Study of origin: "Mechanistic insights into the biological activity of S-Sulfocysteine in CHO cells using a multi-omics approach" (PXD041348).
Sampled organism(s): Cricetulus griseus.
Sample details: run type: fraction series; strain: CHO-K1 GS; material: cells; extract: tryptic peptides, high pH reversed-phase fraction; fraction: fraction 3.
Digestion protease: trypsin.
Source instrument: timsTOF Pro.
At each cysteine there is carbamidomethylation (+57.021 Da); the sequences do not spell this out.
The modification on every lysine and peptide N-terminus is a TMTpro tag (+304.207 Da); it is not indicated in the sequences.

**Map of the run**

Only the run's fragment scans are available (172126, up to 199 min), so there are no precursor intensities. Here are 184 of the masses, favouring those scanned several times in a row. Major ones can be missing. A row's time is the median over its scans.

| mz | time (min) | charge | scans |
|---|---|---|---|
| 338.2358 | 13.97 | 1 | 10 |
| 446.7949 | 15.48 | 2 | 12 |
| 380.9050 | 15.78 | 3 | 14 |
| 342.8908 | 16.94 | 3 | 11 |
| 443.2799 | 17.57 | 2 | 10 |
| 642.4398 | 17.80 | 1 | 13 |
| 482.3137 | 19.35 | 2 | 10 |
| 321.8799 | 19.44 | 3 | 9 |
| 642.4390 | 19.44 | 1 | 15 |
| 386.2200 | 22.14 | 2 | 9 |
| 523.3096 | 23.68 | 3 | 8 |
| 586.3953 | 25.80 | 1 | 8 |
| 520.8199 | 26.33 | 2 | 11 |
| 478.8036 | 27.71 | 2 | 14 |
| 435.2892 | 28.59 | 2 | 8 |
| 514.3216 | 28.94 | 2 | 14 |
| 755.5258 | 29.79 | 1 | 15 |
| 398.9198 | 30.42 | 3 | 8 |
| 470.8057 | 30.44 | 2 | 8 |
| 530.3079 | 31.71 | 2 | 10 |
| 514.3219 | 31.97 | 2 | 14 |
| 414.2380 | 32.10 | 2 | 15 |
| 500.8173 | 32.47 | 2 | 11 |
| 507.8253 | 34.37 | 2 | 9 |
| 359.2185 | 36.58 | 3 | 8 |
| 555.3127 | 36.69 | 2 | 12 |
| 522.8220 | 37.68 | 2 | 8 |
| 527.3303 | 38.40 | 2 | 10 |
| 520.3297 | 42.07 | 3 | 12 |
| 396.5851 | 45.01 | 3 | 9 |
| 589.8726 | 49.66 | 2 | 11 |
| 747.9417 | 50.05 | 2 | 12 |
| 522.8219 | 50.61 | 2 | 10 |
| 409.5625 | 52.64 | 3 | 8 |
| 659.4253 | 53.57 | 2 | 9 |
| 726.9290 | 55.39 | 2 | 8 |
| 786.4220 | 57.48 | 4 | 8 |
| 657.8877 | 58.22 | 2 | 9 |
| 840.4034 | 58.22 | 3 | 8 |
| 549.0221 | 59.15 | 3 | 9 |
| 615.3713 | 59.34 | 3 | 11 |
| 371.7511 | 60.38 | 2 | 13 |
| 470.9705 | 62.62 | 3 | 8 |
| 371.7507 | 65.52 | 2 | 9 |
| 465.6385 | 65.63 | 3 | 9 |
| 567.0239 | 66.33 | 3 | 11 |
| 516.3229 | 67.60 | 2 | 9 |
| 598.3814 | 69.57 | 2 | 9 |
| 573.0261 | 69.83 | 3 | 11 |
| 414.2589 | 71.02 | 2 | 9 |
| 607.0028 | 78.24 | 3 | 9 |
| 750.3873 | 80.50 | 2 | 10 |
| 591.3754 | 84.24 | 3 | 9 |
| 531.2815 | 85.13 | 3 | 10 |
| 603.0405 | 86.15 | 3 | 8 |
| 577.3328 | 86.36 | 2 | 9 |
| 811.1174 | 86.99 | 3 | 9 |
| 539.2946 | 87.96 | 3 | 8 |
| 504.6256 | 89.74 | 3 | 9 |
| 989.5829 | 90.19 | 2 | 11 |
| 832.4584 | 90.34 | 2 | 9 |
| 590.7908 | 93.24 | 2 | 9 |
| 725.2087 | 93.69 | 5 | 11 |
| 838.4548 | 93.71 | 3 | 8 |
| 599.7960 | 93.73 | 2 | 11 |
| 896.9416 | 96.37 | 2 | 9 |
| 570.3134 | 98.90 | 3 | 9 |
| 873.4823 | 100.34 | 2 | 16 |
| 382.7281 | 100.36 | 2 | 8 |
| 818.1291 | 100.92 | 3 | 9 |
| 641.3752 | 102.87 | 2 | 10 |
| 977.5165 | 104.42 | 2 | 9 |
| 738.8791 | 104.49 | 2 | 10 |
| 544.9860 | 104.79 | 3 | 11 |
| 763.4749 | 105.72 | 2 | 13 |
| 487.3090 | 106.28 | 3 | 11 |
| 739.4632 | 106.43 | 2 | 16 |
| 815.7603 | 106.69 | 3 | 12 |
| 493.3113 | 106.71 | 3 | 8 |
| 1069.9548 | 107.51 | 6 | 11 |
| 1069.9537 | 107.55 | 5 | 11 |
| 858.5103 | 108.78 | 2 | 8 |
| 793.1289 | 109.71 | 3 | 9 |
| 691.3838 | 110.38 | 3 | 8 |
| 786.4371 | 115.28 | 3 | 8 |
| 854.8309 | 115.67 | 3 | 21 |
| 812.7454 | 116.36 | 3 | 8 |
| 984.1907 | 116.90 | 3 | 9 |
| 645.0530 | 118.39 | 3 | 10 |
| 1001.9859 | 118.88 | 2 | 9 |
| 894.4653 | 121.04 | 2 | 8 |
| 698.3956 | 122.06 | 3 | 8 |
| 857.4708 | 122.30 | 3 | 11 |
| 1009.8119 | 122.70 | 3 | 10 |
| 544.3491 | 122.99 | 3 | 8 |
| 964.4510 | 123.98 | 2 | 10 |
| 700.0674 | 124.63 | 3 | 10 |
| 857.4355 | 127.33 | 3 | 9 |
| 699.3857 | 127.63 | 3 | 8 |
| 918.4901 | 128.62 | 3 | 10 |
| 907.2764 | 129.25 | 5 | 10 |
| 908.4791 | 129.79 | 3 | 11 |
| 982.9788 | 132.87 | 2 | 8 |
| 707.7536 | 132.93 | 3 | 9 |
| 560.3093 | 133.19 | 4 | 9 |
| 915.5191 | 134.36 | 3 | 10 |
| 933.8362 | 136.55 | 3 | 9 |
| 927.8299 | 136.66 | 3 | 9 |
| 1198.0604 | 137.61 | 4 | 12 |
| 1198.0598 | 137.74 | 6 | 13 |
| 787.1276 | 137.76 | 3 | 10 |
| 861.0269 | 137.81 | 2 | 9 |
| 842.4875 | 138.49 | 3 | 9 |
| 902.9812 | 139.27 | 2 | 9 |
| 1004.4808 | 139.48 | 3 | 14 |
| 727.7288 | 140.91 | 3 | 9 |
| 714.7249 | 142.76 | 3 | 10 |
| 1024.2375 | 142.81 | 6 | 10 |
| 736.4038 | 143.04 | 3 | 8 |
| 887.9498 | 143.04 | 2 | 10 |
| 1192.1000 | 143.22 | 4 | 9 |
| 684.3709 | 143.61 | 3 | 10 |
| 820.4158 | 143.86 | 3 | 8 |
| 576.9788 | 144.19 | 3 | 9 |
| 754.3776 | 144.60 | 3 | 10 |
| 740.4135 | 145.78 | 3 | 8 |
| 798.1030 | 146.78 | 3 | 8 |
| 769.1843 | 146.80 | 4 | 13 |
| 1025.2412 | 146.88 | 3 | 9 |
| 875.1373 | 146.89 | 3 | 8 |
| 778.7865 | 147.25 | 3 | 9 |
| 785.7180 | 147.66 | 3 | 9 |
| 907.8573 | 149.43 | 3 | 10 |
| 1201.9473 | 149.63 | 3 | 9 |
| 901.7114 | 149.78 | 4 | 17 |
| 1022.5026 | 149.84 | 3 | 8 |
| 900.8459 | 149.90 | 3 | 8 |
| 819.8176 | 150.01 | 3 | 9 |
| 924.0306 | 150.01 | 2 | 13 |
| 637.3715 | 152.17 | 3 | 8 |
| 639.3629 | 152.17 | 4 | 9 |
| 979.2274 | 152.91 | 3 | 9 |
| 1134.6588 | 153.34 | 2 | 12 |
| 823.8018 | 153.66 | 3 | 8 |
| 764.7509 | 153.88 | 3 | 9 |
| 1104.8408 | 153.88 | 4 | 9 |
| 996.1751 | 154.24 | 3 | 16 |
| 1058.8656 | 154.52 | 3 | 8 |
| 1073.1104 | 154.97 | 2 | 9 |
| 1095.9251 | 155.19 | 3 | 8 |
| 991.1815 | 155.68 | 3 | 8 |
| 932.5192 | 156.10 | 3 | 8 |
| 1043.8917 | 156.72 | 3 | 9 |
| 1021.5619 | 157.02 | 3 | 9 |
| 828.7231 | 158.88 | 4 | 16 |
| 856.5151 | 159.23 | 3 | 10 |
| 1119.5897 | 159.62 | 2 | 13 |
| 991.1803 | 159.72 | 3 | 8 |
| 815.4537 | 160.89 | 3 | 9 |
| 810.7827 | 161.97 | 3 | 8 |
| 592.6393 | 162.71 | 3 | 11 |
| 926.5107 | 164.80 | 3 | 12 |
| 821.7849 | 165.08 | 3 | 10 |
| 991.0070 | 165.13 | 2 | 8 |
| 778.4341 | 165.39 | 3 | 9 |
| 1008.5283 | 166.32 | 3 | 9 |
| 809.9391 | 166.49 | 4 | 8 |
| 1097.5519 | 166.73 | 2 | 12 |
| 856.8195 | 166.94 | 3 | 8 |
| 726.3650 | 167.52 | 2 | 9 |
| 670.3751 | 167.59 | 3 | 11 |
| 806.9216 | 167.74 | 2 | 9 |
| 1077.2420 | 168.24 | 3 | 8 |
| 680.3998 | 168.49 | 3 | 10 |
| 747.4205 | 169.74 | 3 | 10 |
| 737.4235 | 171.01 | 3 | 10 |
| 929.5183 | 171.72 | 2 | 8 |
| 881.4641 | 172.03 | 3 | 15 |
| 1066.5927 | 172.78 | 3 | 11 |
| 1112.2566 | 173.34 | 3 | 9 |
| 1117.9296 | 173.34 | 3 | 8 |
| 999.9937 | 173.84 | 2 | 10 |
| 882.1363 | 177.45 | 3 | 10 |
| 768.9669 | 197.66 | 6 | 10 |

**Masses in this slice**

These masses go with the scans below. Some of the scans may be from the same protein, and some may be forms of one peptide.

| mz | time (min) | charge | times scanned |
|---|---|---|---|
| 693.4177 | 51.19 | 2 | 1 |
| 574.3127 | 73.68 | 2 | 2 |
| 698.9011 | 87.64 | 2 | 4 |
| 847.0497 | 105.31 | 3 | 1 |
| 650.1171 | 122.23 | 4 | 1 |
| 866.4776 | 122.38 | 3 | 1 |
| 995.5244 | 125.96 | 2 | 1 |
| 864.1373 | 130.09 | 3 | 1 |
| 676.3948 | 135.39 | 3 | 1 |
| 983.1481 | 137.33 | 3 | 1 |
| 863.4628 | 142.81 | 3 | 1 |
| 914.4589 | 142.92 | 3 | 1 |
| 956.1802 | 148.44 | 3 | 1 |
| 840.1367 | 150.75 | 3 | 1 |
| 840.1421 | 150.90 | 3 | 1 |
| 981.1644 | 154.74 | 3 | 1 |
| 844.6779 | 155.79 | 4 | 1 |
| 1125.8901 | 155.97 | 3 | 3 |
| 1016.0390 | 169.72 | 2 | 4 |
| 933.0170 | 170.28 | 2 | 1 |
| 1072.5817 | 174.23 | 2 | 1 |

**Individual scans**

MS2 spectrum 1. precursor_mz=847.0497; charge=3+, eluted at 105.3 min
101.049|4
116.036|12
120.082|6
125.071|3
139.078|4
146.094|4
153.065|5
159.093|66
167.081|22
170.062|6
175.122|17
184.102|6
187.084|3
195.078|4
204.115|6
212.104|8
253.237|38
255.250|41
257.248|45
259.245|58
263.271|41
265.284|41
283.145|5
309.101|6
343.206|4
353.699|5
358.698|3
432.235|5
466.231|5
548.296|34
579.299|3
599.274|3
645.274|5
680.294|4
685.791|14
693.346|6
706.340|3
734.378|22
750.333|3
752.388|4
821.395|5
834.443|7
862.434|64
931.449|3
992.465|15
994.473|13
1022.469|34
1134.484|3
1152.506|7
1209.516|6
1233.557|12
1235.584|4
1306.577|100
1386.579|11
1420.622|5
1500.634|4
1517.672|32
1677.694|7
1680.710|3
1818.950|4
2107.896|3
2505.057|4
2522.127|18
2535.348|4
Matched peaks: [(175.122, "y1"), (432.235, "y3"), (579.299, "y4"), (693.346, "y5"), (821.395, "y6"), (992.465, "y8"), (1152.506, "y9"), (1209.516, "y10"), (1306.577, "y11"), (1420.622, "y12"), (1517.672, "y13"), (1677.694, "y14"), (548.296, "b3"), (734.378, "b4"), (862.434, "b5"), (1022.469, "b6"), (1233.557, "b8"), (2107.896, "b16"), (645.274, "y11-NH3^2+"), (1500.634, "y13-NH3"), (834.443, "a5"), (994.473, "a6"), (212.104, "PN internal"), (120.082, "imm. F"), (159.093, "imm. W")]
Best candidate: AGDWQCPNPGCGNQNFAWR (0.99)
Source protein: RNA-binding protein EWS (Ewsr1, A0A8C2LTC7)

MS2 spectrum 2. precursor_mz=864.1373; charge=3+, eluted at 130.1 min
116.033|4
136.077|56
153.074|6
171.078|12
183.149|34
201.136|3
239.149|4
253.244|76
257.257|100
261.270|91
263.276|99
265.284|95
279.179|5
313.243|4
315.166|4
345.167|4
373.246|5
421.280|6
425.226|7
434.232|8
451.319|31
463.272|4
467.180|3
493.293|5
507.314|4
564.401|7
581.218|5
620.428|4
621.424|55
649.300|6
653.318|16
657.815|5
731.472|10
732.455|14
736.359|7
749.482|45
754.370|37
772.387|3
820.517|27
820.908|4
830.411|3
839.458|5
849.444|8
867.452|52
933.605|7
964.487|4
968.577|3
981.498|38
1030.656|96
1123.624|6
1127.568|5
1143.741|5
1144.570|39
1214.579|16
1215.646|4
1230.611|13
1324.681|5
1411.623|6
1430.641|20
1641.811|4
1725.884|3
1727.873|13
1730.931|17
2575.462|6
Matched peaks: [(451.319, "y1"), (564.401, "y2"), (621.424, "y3"), (749.482, "y4"), (820.517, "y5"), (933.605, "y6"), (1030.656, "y7"), (1143.741, "y8"), (493.293, "b2"), (653.318, "b3"), (754.370, "b4"), (867.452, "b5"), (981.498, "b6"), (1144.570, "b7"), (731.472, "y4-H2O"), (732.455, "y4-NH3"), (507.314, "y7-NH3^2+"), (736.359, "b4-H2O"), (849.444, "b5-H2O"), (1430.641, "b10-NH3"), (839.458, "a5"), (136.077, "imm. Y")]
Best candidate: STCTINYSTDLPLAQGIK (0.99)
Source protein: Alpha-aminoadipic semialdehyde dehydrogenase (Aldh7a1, A0A8C2QGC7)

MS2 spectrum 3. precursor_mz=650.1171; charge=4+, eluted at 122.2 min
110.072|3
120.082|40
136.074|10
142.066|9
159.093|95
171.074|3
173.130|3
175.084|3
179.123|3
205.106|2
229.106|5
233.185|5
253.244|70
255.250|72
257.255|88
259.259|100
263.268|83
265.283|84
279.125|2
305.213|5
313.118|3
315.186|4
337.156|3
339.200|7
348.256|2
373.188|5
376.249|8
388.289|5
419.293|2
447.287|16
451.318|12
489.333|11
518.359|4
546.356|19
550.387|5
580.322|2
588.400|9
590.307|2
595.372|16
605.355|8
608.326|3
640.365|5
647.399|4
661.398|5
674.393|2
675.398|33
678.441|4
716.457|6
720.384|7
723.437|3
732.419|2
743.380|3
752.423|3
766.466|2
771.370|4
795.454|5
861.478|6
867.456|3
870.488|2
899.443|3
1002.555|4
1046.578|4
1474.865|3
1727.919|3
Matched peaks: [(451.318, "y1"), (595.372, "y3"), (723.437, "y4"), (376.249, "b1"), (447.287, "b2"), (546.356, "b3"), (675.398, "b4"), (861.478, "b5"), (1727.919, "b10"), (348.256, "a1"), (419.293, "a2"), (518.359, "a3"), (647.399, "a4"), (605.355, "DGK internal"), (720.384, "DGKD internal"), (752.423, "FDGK internal"), (120.082, "imm. F"), (159.093, "imm. W"), (305.213, "tag ion")]
Best candidate: AAVEWFDGKDFQGSK (0.90)
Source protein: RNA-binding protein EWS (Ewsr1, A0A8C2LTC7)
Likely interfering peptide: ALVQNDTLLQVK, 3+, precursor 650.73. Ions: b2 489.333, y2 550.387, b3 588.400, y3 678.441, b4 716.457, b7 1046.578

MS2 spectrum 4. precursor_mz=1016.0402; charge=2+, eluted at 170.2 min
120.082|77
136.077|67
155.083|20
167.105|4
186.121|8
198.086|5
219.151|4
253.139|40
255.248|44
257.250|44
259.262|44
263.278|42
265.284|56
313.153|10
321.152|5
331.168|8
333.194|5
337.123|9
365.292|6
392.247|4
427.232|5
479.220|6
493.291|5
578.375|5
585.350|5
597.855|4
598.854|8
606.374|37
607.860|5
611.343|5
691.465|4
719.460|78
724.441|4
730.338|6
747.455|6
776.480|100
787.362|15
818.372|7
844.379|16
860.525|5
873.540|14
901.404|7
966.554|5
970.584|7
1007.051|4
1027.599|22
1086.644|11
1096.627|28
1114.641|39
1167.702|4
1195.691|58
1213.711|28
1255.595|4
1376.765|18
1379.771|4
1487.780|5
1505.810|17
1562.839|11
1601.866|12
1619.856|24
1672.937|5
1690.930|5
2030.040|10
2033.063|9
Matched peaks: [(313.153, "y2"), (818.372, "y7"), (1255.595, "y12"), (392.247, "b1"), (493.291, "b2"), (606.374, "b3"), (719.460, "b4"), (776.480, "b5"), (873.540, "b6"), (970.584, "b7"), (1027.599, "b8"), (1114.641, "b9"), (1213.711, "b10"), (1376.765, "b11"), (1505.810, "b12"), (1562.839, "b13"), (1619.856, "b14"), (1096.627, "b9-H2O"), (1195.691, "b10-H2O"), (1487.780, "b12-H2O"), (1601.866, "b14-H2O"), (578.375, "a3"), (691.465, "a4"), (1086.644, "a9"), (1007.051, "precursor-H2O^2+"), (120.082, "imm. F"), (136.077, "imm. Y")]
Best candidate: STILGPPGSVYEGGVFF (0.99)
Source protein: E2 ubiquitin-conjugating enzyme (Ube2e2, A0A9J7J7B6)

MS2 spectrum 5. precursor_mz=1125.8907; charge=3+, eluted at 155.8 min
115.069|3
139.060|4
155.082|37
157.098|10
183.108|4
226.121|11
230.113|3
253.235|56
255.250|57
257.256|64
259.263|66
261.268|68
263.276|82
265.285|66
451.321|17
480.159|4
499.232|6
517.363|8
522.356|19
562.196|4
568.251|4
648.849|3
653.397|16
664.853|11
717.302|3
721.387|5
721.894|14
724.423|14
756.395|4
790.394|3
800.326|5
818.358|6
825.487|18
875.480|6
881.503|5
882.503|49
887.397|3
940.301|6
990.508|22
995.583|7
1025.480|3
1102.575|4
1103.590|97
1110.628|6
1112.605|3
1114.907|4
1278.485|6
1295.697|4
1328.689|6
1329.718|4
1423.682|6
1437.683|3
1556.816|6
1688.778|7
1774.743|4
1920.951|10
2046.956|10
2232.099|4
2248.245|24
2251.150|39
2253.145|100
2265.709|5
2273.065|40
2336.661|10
Matched peaks: [(451.321, "y1"), (522.356, "y2"), (653.397, "y3"), (724.423, "y4"), (825.487, "y5"), (882.503, "y6"), (995.583, "y7"), (1110.628, "y8"), (1295.697, "y11"), (2273.065, "y20"), (517.363, "b2"), (875.480, "b5"), (990.508, "b6"), (1103.590, "b7"), (1328.689, "b10"), (1920.951, "b15"), (230.113, "GTA internal"), (480.159, "CSMT internal"), (499.232, "PGAIC internal")]
Best candidate: VLEDNDLPGAICSMTCGGADIGTAMAK (0.99)
Source protein: Alpha-aminoadipic semialdehyde dehydrogenase (Aldh7a1, A0A8C2QGC7)

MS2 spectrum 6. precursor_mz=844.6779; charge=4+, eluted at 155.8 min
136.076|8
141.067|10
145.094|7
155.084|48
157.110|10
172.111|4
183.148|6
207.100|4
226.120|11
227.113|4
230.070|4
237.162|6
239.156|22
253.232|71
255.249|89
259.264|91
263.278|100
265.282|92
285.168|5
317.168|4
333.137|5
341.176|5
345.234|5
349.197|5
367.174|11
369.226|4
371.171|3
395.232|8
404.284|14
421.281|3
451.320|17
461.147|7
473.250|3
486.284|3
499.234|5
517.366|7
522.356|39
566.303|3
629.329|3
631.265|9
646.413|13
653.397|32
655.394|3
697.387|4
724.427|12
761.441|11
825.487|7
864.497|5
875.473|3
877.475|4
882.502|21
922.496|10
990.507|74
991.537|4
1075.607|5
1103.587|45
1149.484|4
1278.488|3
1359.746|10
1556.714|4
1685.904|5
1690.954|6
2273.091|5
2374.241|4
The same neutral mass as scan 5, in a different charge state and at about the same time. The peaks in common include that scan's b7, y1, y2, y3, y4, y5, y6 and y20.
Matched peaks: [(451.320, "y1"), (522.356, "y2"), (653.397, "y3"), (724.427, "y4"), (825.487, "y5"), (882.502, "y6"), (2273.091, "y20"), (404.284, "b1"), (517.366, "b2"), (646.413, "b3"), (761.441, "b4"), (875.473, "b5"), (990.507, "b6"), (1103.587, "b7"), (864.497, "y6-H2O"), (226.120, "PGA internal"), (499.234, "PGAIC internal")]
Best candidate: VLEDNDLPGAICSMTCGGADIGTAMAK (0.90)
Source protein: Alpha-aminoadipic semialdehyde dehydrogenase (Aldh7a1, A0A8C2QGC7)

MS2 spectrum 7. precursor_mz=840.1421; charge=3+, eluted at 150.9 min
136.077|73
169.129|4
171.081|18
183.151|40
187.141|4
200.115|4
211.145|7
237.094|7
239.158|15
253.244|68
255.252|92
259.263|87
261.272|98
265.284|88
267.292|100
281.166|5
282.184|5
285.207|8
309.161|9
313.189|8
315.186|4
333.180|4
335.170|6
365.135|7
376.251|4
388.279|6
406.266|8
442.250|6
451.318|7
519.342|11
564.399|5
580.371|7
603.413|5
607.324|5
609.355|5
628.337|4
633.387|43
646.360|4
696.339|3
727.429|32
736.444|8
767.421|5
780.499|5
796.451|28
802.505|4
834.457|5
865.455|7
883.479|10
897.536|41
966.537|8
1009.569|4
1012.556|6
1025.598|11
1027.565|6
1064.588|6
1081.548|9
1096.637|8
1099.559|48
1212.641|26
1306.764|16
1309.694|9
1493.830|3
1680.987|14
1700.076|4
Matched peaks: [(727.429, "y3"), (897.536, "y5"), (1025.598, "y6"), (1096.637, "y7"), (1306.764, "y9"), (406.266, "b1"), (519.342, "b2"), (633.387, "b3"), (796.451, "b4"), (883.479, "b5"), (1099.559, "b7"), (1212.641, "b8"), (1309.694, "b9"), (1493.830, "b11"), (1081.548, "b7-H2O"), (834.457, "precursor-NH3^3+"), (313.189, "LAQ internal"), (603.413, "GIK internal"), (136.077, "imm. Y")]
Best candidate: TINYSTDLPLAQGIKFE (0.99)
Source protein: Alpha-aminoadipic semialdehyde dehydrogenase (Aldh7a1, A0A8C2QGC7)

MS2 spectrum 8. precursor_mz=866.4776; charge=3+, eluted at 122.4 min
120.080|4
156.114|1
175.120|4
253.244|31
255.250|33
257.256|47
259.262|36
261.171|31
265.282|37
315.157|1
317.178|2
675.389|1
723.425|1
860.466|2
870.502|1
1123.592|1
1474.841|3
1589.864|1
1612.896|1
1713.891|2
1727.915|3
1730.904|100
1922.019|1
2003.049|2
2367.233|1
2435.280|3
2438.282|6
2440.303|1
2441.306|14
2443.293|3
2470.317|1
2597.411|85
Same neutral mass as scan 3, at another charge and at about the same time. Shared peaks include scan 3's b4, b10 and y4.
Matched peaks: [(723.425, "y4"), (870.502, "y5"), (1474.841, "y8"), (1589.864, "y9"), (675.389, "b4"), (1123.592, "b7"), (1612.896, "b9"), (1727.915, "b10"), (2003.049, "b12"), (261.171, "y2-NH3^2+"), (860.466, "precursor-H2O^3+"), (2597.411, "precursor"), (120.080, "imm. F")]
Best candidate: AAVEWFDGKDFQGSK (0.90)
Source protein: RNA-binding protein EWS (Ewsr1, A0A8C2LTC7)

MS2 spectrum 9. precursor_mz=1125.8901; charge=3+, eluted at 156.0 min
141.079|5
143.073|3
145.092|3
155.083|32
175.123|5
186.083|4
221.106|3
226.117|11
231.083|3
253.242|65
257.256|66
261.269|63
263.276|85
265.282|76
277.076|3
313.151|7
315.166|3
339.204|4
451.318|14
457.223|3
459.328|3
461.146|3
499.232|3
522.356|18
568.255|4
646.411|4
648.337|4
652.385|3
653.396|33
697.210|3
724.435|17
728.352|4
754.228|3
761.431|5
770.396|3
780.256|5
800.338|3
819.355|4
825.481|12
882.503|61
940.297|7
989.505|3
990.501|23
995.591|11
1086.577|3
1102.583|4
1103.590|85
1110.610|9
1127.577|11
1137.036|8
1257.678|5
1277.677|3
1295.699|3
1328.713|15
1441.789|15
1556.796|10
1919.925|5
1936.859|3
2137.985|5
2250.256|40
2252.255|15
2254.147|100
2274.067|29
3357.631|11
The same precursor as scan 5 and at about the same time. The peaks in common include that scan's y2, y3, y4, y5, y6, y7, y8 and y11.
Matched peaks: [(451.318, "y1"), (522.356, "y2"), (653.396, "y3"), (724.435, "y4"), (825.481, "y5"), (882.503, "y6"), (995.591, "y7"), (1110.610, "y8"), (1295.699, "y11"), (728.352, "y12^2+"), (1556.796, "y13"), (1137.036, "y20^2+"), (646.411, "b3"), (761.431, "b4"), (990.501, "b6"), (1103.590, "b7"), (1257.678, "b9"), (1328.713, "b10"), (1441.789, "b11"), (2137.985, "b17"), (1277.677, "y11-H2O"), (1086.577, "b7-NH3"), (226.117, "PGA internal"), (339.204, "LPGA internal"), (499.232, "PGAIC internal")]
Best candidate: VLEDNDLPGAICSMTCGGADIGTAMAK (0.99)
Source protein: Alpha-aminoadipic semialdehyde dehydrogenase (Aldh7a1, A0A8C2QGC7)

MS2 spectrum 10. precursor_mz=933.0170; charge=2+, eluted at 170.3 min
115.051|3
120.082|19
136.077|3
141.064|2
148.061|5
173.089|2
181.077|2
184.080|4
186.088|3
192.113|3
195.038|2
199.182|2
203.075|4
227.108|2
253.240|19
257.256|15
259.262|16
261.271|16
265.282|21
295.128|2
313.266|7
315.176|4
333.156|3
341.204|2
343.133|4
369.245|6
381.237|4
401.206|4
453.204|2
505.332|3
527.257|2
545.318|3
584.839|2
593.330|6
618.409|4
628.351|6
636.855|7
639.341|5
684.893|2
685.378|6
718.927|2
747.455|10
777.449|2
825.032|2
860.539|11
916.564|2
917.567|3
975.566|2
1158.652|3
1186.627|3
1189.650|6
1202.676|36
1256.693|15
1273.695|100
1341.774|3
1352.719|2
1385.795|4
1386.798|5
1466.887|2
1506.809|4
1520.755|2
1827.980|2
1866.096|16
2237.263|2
Matched peaks: [(148.061, "y1"), (295.128, "y2"), (505.332, "b2"), (618.409, "b3"), (747.455, "b4"), (860.539, "b5"), (917.567, "b6"), (1202.676, "b9"), (1273.695, "b10"), (1386.798, "b11"), (1256.693, "b10-NH3"), (115.051, "GG internal"), (186.088, "NA internal"), (120.082, "imm. F")]
Best candidate: SLLELGGNNAIIAFE (0.99)
Source protein: Alpha-aminoadipic semialdehyde dehydrogenase (Aldh7a1, A0A8C2QGC7)

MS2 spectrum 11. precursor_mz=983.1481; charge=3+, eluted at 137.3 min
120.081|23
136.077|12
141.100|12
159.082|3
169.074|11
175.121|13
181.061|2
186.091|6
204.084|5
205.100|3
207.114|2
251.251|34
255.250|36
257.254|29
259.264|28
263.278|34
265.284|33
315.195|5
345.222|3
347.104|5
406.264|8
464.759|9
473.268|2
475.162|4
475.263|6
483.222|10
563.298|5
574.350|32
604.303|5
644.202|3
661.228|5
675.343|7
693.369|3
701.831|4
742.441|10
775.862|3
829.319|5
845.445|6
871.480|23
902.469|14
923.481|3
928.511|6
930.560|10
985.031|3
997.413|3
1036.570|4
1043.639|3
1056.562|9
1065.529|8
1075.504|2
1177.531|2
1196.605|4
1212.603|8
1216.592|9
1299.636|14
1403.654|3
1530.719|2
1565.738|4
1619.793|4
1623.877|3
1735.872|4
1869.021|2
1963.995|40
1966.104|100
Matched peaks: [(175.121, "y1"), (475.263, "y4"), (604.303, "y5"), (675.343, "y6"), (845.445, "y8"), (902.469, "y9"), (1065.529, "y10"), (1212.603, "y11"), (1299.636, "y12"), (406.264, "b1"), (574.350, "b3"), (742.441, "b5"), (871.480, "b6"), (928.511, "b7"), (1056.562, "b8"), (1216.592, "b9"), (347.104, "CAD internal"), (475.162, "EGQC internal"), (483.222, "PAEGQ internal"), (120.081, "imm. F"), (136.077, "imm. Y")]
Best candidate: TPAPAEGQCADFVSFYGGLAETAQR (0.99)
Source protein: Malonyl-CoA decarboxylase, mitochondrial (Mlycd, A0A3L7HTW1)

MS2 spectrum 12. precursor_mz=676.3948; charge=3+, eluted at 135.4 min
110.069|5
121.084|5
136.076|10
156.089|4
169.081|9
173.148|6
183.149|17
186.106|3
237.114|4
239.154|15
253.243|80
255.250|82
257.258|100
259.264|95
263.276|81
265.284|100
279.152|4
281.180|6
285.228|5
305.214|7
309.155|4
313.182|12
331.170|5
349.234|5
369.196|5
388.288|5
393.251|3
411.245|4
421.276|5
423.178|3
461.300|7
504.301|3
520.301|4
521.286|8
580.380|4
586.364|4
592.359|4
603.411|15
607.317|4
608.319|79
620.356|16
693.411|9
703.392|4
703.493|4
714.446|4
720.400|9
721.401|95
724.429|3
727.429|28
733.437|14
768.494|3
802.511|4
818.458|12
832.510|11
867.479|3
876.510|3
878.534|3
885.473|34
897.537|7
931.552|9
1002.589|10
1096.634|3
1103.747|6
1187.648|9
Against scan 7, this peptide measures about 491.24 Da lighter. The peaks in common include that scan's y3, y5 and y7. Moved by the same mass: that scan's b7 to 608.319 (b3 here), b8 to 721.401 (b4 here), b9 to 818.458 (b5 here), b11 to 1002.589 (b7 here).
Matched peaks: [(727.429, "y3"), (897.537, "y5"), (1096.634, "y7"), (608.319, "b3"), (721.401, "b4"), (818.458, "b5"), (931.552, "b6"), (1002.589, "b7"), (1187.648, "b9"), (504.301, "y6-H2O^2+"), (703.392, "b4-H2O"), (693.411, "a4"), (603.411, "GIK internal"), (305.214, "tag ion")]
Best candidate: STDLPLAQGIKFE (0.99)
Source protein: Alpha-aminoadipic semialdehyde dehydrogenase (Aldh7a1, A0A8C2QGC7)

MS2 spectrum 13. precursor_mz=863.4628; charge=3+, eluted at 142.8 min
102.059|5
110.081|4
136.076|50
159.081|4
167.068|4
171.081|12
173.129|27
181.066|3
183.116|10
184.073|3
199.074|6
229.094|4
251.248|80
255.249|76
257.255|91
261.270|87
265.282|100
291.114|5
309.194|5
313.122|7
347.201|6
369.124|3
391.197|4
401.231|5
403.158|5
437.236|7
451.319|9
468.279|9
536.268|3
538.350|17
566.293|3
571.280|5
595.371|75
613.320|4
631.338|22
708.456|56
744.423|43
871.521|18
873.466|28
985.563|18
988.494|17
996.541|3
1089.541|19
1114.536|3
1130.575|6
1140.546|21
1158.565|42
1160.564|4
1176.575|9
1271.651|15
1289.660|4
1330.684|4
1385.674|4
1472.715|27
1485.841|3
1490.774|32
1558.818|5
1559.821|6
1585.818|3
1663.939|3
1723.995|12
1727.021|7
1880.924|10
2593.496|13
Matched peaks: [(451.319, "y1"), (538.350, "y2"), (595.371, "y3"), (708.456, "y4"), (871.521, "y5"), (985.563, "y6"), (468.279, "b1"), (631.338, "b2"), (744.423, "b3"), (873.466, "b4"), (988.494, "b5"), (1089.541, "b6"), (1176.575, "b7"), (1289.660, "b8"), (1880.924, "b13"), (1158.565, "b7-H2O"), (1271.651, "b8-H2O"), (1472.715, "b10-H2O"), (1585.818, "b11-H2O"), (391.197, "INY internal"), (136.076, "imm. Y")]
Best candidate: YYLEDTSLNSINYLGSK (0.99)
Source protein: Malonyl-CoA decarboxylase, mitochondrial (Mlycd, A0A3L7HTW1)

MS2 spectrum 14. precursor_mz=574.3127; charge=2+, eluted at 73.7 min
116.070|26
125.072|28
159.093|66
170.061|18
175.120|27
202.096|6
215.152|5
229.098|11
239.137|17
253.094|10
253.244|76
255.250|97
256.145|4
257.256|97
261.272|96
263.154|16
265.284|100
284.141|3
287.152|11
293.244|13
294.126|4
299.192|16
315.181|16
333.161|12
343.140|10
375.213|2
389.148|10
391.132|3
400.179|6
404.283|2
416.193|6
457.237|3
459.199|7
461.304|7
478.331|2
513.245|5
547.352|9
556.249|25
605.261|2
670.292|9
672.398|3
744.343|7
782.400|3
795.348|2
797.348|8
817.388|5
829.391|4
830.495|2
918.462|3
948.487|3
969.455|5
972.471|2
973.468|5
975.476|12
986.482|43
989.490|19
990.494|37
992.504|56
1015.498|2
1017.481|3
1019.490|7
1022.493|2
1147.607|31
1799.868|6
Matched peaks: [(175.120, "y1"), (744.343, "y6"), (404.283, "b1"), (461.304, "b2"), (672.398, "b4"), (459.199, "y3-NH3"), (556.249, "y4-NH3"), (670.292, "y5-NH3"), (547.352, "a3"), (159.093, "imm. W")]
Best candidate: VGNPWDR (0.90)
Source protein: Alpha-aminoadipic semialdehyde dehydrogenase (Aldh7a1, A0A8C2QGC7)

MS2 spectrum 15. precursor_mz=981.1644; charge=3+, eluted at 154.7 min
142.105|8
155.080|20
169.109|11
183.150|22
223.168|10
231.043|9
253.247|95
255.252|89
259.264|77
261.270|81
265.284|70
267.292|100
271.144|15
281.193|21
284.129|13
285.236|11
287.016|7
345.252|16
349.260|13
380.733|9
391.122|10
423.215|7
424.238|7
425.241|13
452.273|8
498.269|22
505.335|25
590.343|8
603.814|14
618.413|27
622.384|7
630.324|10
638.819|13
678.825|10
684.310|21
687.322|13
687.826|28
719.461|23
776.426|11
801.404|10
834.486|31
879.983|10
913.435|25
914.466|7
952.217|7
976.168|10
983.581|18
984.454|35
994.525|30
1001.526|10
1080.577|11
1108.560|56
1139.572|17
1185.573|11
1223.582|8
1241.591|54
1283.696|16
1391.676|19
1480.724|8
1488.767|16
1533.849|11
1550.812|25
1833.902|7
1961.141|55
Matched peaks: [(684.310, "y5"), (984.454, "y8"), (1241.591, "y11"), (1833.902, "y17"), (618.413, "b3"), (719.461, "b4"), (834.486, "b5"), (994.525, "b6"), (1108.560, "b7"), (1391.676, "b10"), (1223.582, "y11-H2O"), (425.241, "DPLV internal")]
Best candidate: SLLTDCNPADPLVGSIATQYMTNR (0.90)
Source protein: E2 ubiquitin-conjugating enzyme (Ube2e2, A0A9J7J7B6)

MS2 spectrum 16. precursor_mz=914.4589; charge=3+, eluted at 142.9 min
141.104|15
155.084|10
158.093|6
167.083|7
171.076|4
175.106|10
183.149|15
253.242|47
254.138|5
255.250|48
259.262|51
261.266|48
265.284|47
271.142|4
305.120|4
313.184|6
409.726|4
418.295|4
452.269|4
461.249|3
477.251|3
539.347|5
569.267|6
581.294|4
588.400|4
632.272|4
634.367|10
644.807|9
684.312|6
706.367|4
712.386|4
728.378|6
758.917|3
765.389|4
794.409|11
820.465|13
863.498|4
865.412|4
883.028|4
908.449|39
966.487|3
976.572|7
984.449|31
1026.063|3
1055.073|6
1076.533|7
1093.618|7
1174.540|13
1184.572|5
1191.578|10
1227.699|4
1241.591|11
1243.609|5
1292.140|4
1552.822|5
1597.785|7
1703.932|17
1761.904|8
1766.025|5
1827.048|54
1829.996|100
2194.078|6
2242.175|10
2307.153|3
Relative to scan 15, this peptide measures about 200.12 Da lighter. Recurring here: that scan's y5, y8 and y11. Moved by the same mass: scan 15's b3 to 418.295 (b1 here), b5 to 634.367 (b3 here), b6 to 794.409 (b4 here), b7 to 908.449 (b5 here), b10 to 1191.578 (b8 here).
Matched peaks: [(684.312, "y5"), (984.449, "y8"), (1184.572, "y10"), (1241.591, "y11"), (418.295, "b1"), (634.367, "b3"), (794.409, "b4"), (908.449, "b5"), (1076.533, "b7"), (1191.578, "b8"), (158.093, "y1-NH3"), (1174.540, "b8-NH3")]
Best candidate: LTDCNPADPLVGSIATQYMTNR (0.90)
Source protein: E2 ubiquitin-conjugating enzyme (Ube2e2, A0A9J7J7B6)

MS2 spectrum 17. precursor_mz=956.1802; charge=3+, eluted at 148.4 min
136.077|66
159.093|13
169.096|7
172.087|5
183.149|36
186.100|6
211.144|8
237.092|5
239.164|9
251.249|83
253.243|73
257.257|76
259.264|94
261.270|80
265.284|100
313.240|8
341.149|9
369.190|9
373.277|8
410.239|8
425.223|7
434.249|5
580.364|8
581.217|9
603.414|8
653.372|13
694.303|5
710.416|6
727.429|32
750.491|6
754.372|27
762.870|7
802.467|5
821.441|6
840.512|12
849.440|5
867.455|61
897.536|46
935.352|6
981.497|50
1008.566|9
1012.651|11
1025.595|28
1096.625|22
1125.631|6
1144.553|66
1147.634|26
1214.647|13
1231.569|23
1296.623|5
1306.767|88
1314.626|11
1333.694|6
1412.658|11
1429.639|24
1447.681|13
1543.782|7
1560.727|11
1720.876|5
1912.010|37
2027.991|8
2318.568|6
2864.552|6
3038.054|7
Relative to scan 2, the neutral mass is about 276.13 Da heavier. Recurring here: scan 2's b4, b5, b6 and b7. Shifted by that mass: that scan's y2 to 840.512 (y4 here), y3 to 897.536 (y5 here), y4 to 1025.595 (y6 here), y5 to 1096.625 (y7 here), y7 to 1306.767 (y9 here).
Matched peaks: [(727.429, "y3"), (840.512, "y4"), (897.536, "y5"), (1025.595, "y6"), (1096.625, "y7"), (1306.767, "y9"), (754.372, "b4"), (867.455, "b5"), (981.497, "b6"), (1144.553, "b7"), (1447.681, "b10"), (1008.566, "y6-NH3"), (849.440, "b5-H2O"), (1314.626, "b9-H2O"), (1429.639, "b10-H2O"), (410.239, "PLAQ internal"), (603.414, "GIK internal"), (136.077, "imm. Y")]
Best candidate: STCTINYSTDLPLAQGIKFE (0.99)
Source protein: Alpha-aminoadipic semialdehyde dehydrogenase (Aldh7a1, A0A8C2QGC7)

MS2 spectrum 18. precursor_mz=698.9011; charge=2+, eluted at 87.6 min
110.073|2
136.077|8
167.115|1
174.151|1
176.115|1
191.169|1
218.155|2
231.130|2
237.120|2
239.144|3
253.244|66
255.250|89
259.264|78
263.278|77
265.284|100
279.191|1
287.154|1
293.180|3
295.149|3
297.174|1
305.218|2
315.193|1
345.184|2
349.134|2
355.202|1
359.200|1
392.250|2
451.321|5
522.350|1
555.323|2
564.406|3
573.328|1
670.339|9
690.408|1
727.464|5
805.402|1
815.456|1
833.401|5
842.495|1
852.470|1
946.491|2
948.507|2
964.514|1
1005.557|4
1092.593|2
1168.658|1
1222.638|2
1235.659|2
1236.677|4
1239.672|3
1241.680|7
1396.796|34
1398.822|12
Matched peaks: none
Best candidate: no reliable match

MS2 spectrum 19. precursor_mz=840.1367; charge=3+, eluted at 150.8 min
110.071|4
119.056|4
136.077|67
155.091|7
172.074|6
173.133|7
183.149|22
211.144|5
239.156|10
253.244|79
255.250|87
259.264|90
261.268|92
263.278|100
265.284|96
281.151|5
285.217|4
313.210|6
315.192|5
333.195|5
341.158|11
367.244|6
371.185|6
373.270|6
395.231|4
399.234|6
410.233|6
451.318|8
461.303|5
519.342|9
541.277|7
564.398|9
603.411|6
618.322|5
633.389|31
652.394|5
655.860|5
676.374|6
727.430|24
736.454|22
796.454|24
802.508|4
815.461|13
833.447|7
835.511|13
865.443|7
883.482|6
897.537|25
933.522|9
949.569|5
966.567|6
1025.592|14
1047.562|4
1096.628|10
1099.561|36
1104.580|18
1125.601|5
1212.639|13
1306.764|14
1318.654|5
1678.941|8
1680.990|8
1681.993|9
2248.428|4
Same precursor as scan 7 and at about the same time. Recurring here: scan 7's b5, b7, b8, y3, y5, y6, y7 and y9.
Matched peaks: [(727.430, "y3"), (897.537, "y5"), (1025.592, "y6"), (1096.628, "y7"), (1306.764, "y9"), (519.342, "b2"), (633.389, "b3"), (796.454, "b4"), (883.482, "b5"), (1099.561, "b7"), (1212.639, "b8"), (603.411, "GIK internal"), (136.077, "imm. Y")]
Best candidate: TINYSTDLPLAQGIKFE (0.99)
Source protein: Alpha-aminoadipic semialdehyde dehydrogenase (Aldh7a1, A0A8C2QGC7)

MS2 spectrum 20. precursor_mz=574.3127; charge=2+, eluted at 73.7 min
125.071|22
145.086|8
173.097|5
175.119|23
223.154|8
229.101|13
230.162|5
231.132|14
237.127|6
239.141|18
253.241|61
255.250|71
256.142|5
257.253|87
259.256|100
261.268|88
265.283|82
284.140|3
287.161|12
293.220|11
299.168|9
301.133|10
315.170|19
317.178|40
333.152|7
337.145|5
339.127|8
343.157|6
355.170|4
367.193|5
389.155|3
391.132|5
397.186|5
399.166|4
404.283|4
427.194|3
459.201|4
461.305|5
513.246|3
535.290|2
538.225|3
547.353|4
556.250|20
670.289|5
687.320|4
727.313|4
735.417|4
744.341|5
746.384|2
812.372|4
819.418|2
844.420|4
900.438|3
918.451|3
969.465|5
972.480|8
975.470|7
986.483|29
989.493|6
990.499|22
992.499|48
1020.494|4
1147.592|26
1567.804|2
Same precursor as scan 14 and at about the same time. Recurring here: that scan's b1, b2, y1 and y6.
Matched peaks: [(175.119, "y1"), (687.320, "y5"), (744.341, "y6"), (404.283, "b1"), (461.305, "b2"), (459.201, "y3-NH3"), (556.250, "y4-NH3"), (670.289, "y5-NH3"), (727.313, "y6-NH3"), (547.353, "a3")]
Best candidate: VGNPWDR (0.80); none of these (0.20)
Source protein: Alpha-aminoadipic semialdehyde dehydrogenase (Aldh7a1, A0A8C2QGC7), if the peptide is right

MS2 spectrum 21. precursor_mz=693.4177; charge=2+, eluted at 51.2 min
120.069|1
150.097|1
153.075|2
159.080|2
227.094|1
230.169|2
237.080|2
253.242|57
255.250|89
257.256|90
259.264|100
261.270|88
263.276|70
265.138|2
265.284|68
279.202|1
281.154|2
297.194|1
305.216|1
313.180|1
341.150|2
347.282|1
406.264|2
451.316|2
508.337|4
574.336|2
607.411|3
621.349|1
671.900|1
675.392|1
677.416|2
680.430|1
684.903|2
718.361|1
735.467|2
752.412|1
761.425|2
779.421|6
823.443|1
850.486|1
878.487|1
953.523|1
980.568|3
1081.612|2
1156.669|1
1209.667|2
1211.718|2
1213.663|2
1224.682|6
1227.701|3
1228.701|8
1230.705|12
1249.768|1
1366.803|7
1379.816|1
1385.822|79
Matched peaks: [(451.316, "y1"), (508.337, "y2"), (607.411, "y3"), (735.467, "y4"), (980.568, "y7"), (406.264, "b1"), (779.421, "b5"), (878.487, "b6"), (684.903, "precursor-NH3^2+"), (1385.822, "precursor"), (305.216, "tag ion")]
Best candidate: TGSTQVGK (0.70); none of these (0.30)
Source protein: Alpha-aminoadipic semialdehyde dehydrogenase (Aldh7a1, A0A8C2QGC7), if the peptide is right

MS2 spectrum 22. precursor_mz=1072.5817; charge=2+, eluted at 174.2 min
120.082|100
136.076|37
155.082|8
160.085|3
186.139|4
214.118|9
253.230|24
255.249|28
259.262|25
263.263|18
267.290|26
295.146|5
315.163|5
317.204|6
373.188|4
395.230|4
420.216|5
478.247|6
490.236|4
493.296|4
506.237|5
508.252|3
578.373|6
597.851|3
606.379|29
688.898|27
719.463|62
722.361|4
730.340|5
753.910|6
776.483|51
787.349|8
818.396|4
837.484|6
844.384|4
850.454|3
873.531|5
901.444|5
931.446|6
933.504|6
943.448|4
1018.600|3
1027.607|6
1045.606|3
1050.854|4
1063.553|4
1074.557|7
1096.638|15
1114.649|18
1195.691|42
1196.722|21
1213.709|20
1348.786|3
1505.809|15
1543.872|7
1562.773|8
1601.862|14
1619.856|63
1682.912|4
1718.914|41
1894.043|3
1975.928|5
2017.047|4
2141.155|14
Against scan 4, the neutral mass is about 113.08 Da heavier. The peaks in common include scan 4's b4, b5, b6, b8, b9, b10, b12 and b14. Moved by the same mass: that scan's y7 to 931.446 (y8 here).
Matched peaks: [(931.446, "y8"), (493.296, "b2"), (606.379, "b3"), (719.463, "b4"), (776.483, "b5"), (873.531, "b6"), (1027.607, "b8"), (1114.649, "b9"), (1213.709, "b10"), (1505.809, "b12"), (1619.856, "b14"), (1718.914, "b15"), (1096.638, "b9-H2O"), (1195.691, "b10-H2O"), (1601.862, "b14-H2O"), (578.373, "a3"), (155.082, "GP internal"), (214.118, "GGV internal"), (295.146, "FF internal"), (120.082, "imm. F"), (136.076, "imm. Y")]
Best candidate: STILGPPGSVYEGGVFFL (0.99)
Source protein: E2 ubiquitin-conjugating enzyme (Ube2e2, A0A9J7J7B6)

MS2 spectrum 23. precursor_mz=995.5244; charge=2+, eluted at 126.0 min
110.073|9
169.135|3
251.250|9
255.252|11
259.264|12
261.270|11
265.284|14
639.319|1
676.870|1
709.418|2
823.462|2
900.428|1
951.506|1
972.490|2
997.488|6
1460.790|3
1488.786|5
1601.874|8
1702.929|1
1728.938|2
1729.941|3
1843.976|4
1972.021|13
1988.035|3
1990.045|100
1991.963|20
Matched peaks: [(639.319, "y6"), (900.428, "y8"), (709.418, "b4"), (823.462, "b5"), (1488.786, "b11"), (1601.874, "b12"), (1729.941, "b13"), (1843.976, "b14"), (1460.790, "a11"), (1990.045, "precursor"), (110.073, "imm. H")]
Best candidate: GYALNPVANFHLQNGA (0.90)
Source protein: Malonyl-CoA decarboxylase, mitochondrial (Mlycd, A0A3L7HTW1)

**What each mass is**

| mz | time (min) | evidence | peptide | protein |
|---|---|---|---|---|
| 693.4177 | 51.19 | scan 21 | TGSTQVGK (uncertain) | Aldh7a1, if the peptide is right |
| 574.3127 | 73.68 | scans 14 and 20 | VGNPWDR | Aldh7a1 |
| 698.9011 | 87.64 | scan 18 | unlabelled | - |
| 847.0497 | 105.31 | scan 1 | AGDWQCPNPGCGNQNFAWR | Ewsr1 |
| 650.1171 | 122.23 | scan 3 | AAVEWFDGKDFQGSK | Ewsr1 |
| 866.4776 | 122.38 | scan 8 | AAVEWFDGKDFQGSK | Ewsr1 |
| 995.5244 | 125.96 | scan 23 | GYALNPVANFHLQNGA | Mlycd |
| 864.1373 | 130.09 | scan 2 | STCTINYSTDLPLAQGIK | Aldh7a1 |
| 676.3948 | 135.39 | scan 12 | STDLPLAQGIKFE | Aldh7a1 |
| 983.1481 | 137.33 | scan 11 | TPAPAEGQCADFVSFYGGLAETAQR | Mlycd |
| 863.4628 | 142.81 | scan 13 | YYLEDTSLNSINYLGSK | Mlycd |
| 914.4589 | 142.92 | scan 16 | LTDCNPADPLVGSIATQYMTNR | Ube2e2 |
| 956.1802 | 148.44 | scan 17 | STCTINYSTDLPLAQGIKFE | Aldh7a1 |
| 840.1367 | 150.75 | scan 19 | TINYSTDLPLAQGIKFE | Aldh7a1 |
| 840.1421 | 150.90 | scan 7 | TINYSTDLPLAQGIKFE | Aldh7a1 |
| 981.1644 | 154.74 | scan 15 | SLLTDCNPADPLVGSIATQYMTNR | Ube2e2 |
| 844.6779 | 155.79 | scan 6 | VLEDNDLPGAICSMTCGGADIGTAMAK | Aldh7a1 |
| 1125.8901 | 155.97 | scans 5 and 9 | VLEDNDLPGAICSMTCGGADIGTAMAK | Aldh7a1 |
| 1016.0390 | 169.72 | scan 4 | STILGPPGSVYEGGVFF | Ube2e2 |
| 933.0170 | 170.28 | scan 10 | SLLELGGNNAIIAFE | Aldh7a1 |
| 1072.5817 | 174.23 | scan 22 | STILGPPGSVYEGGVFFL | Ube2e2 |

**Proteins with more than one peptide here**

- Scans 1, 3 and 8: 2 peptides of RNA-binding protein EWS (Ewsr1, A0A8C2LTC7). These scans cover residues 430-444 and 524-542 of its 661 residues.
- Scans 2, 5, 6, 7, 9, 10, 12, 14, 17 and 19: 7 peptides of Alpha-aminoadipic semialdehyde dehydrogenase (Aldh7a1, A0A8C2QGC7). These scans cover residues 237-263, 293-307, 359-365 and 520-539 of its 539 residues. Scans 20 and 21 may belong here too.
- Scans 4, 15, 16 and 22: 4 peptides of E2 ubiquitin-conjugating enzyme (Ube2e2, A0A9J7J7B6). These scans cover residues 100-117 and 173-196 of its 212 residues.
- Scans 11, 13 and 23: 3 peptides of Malonyl-CoA decarboxylase, mitochondrial (Mlycd, A0A3L7HTW1). These scans cover residues 59-83, 412-427 and 455-471 of its 492 residues.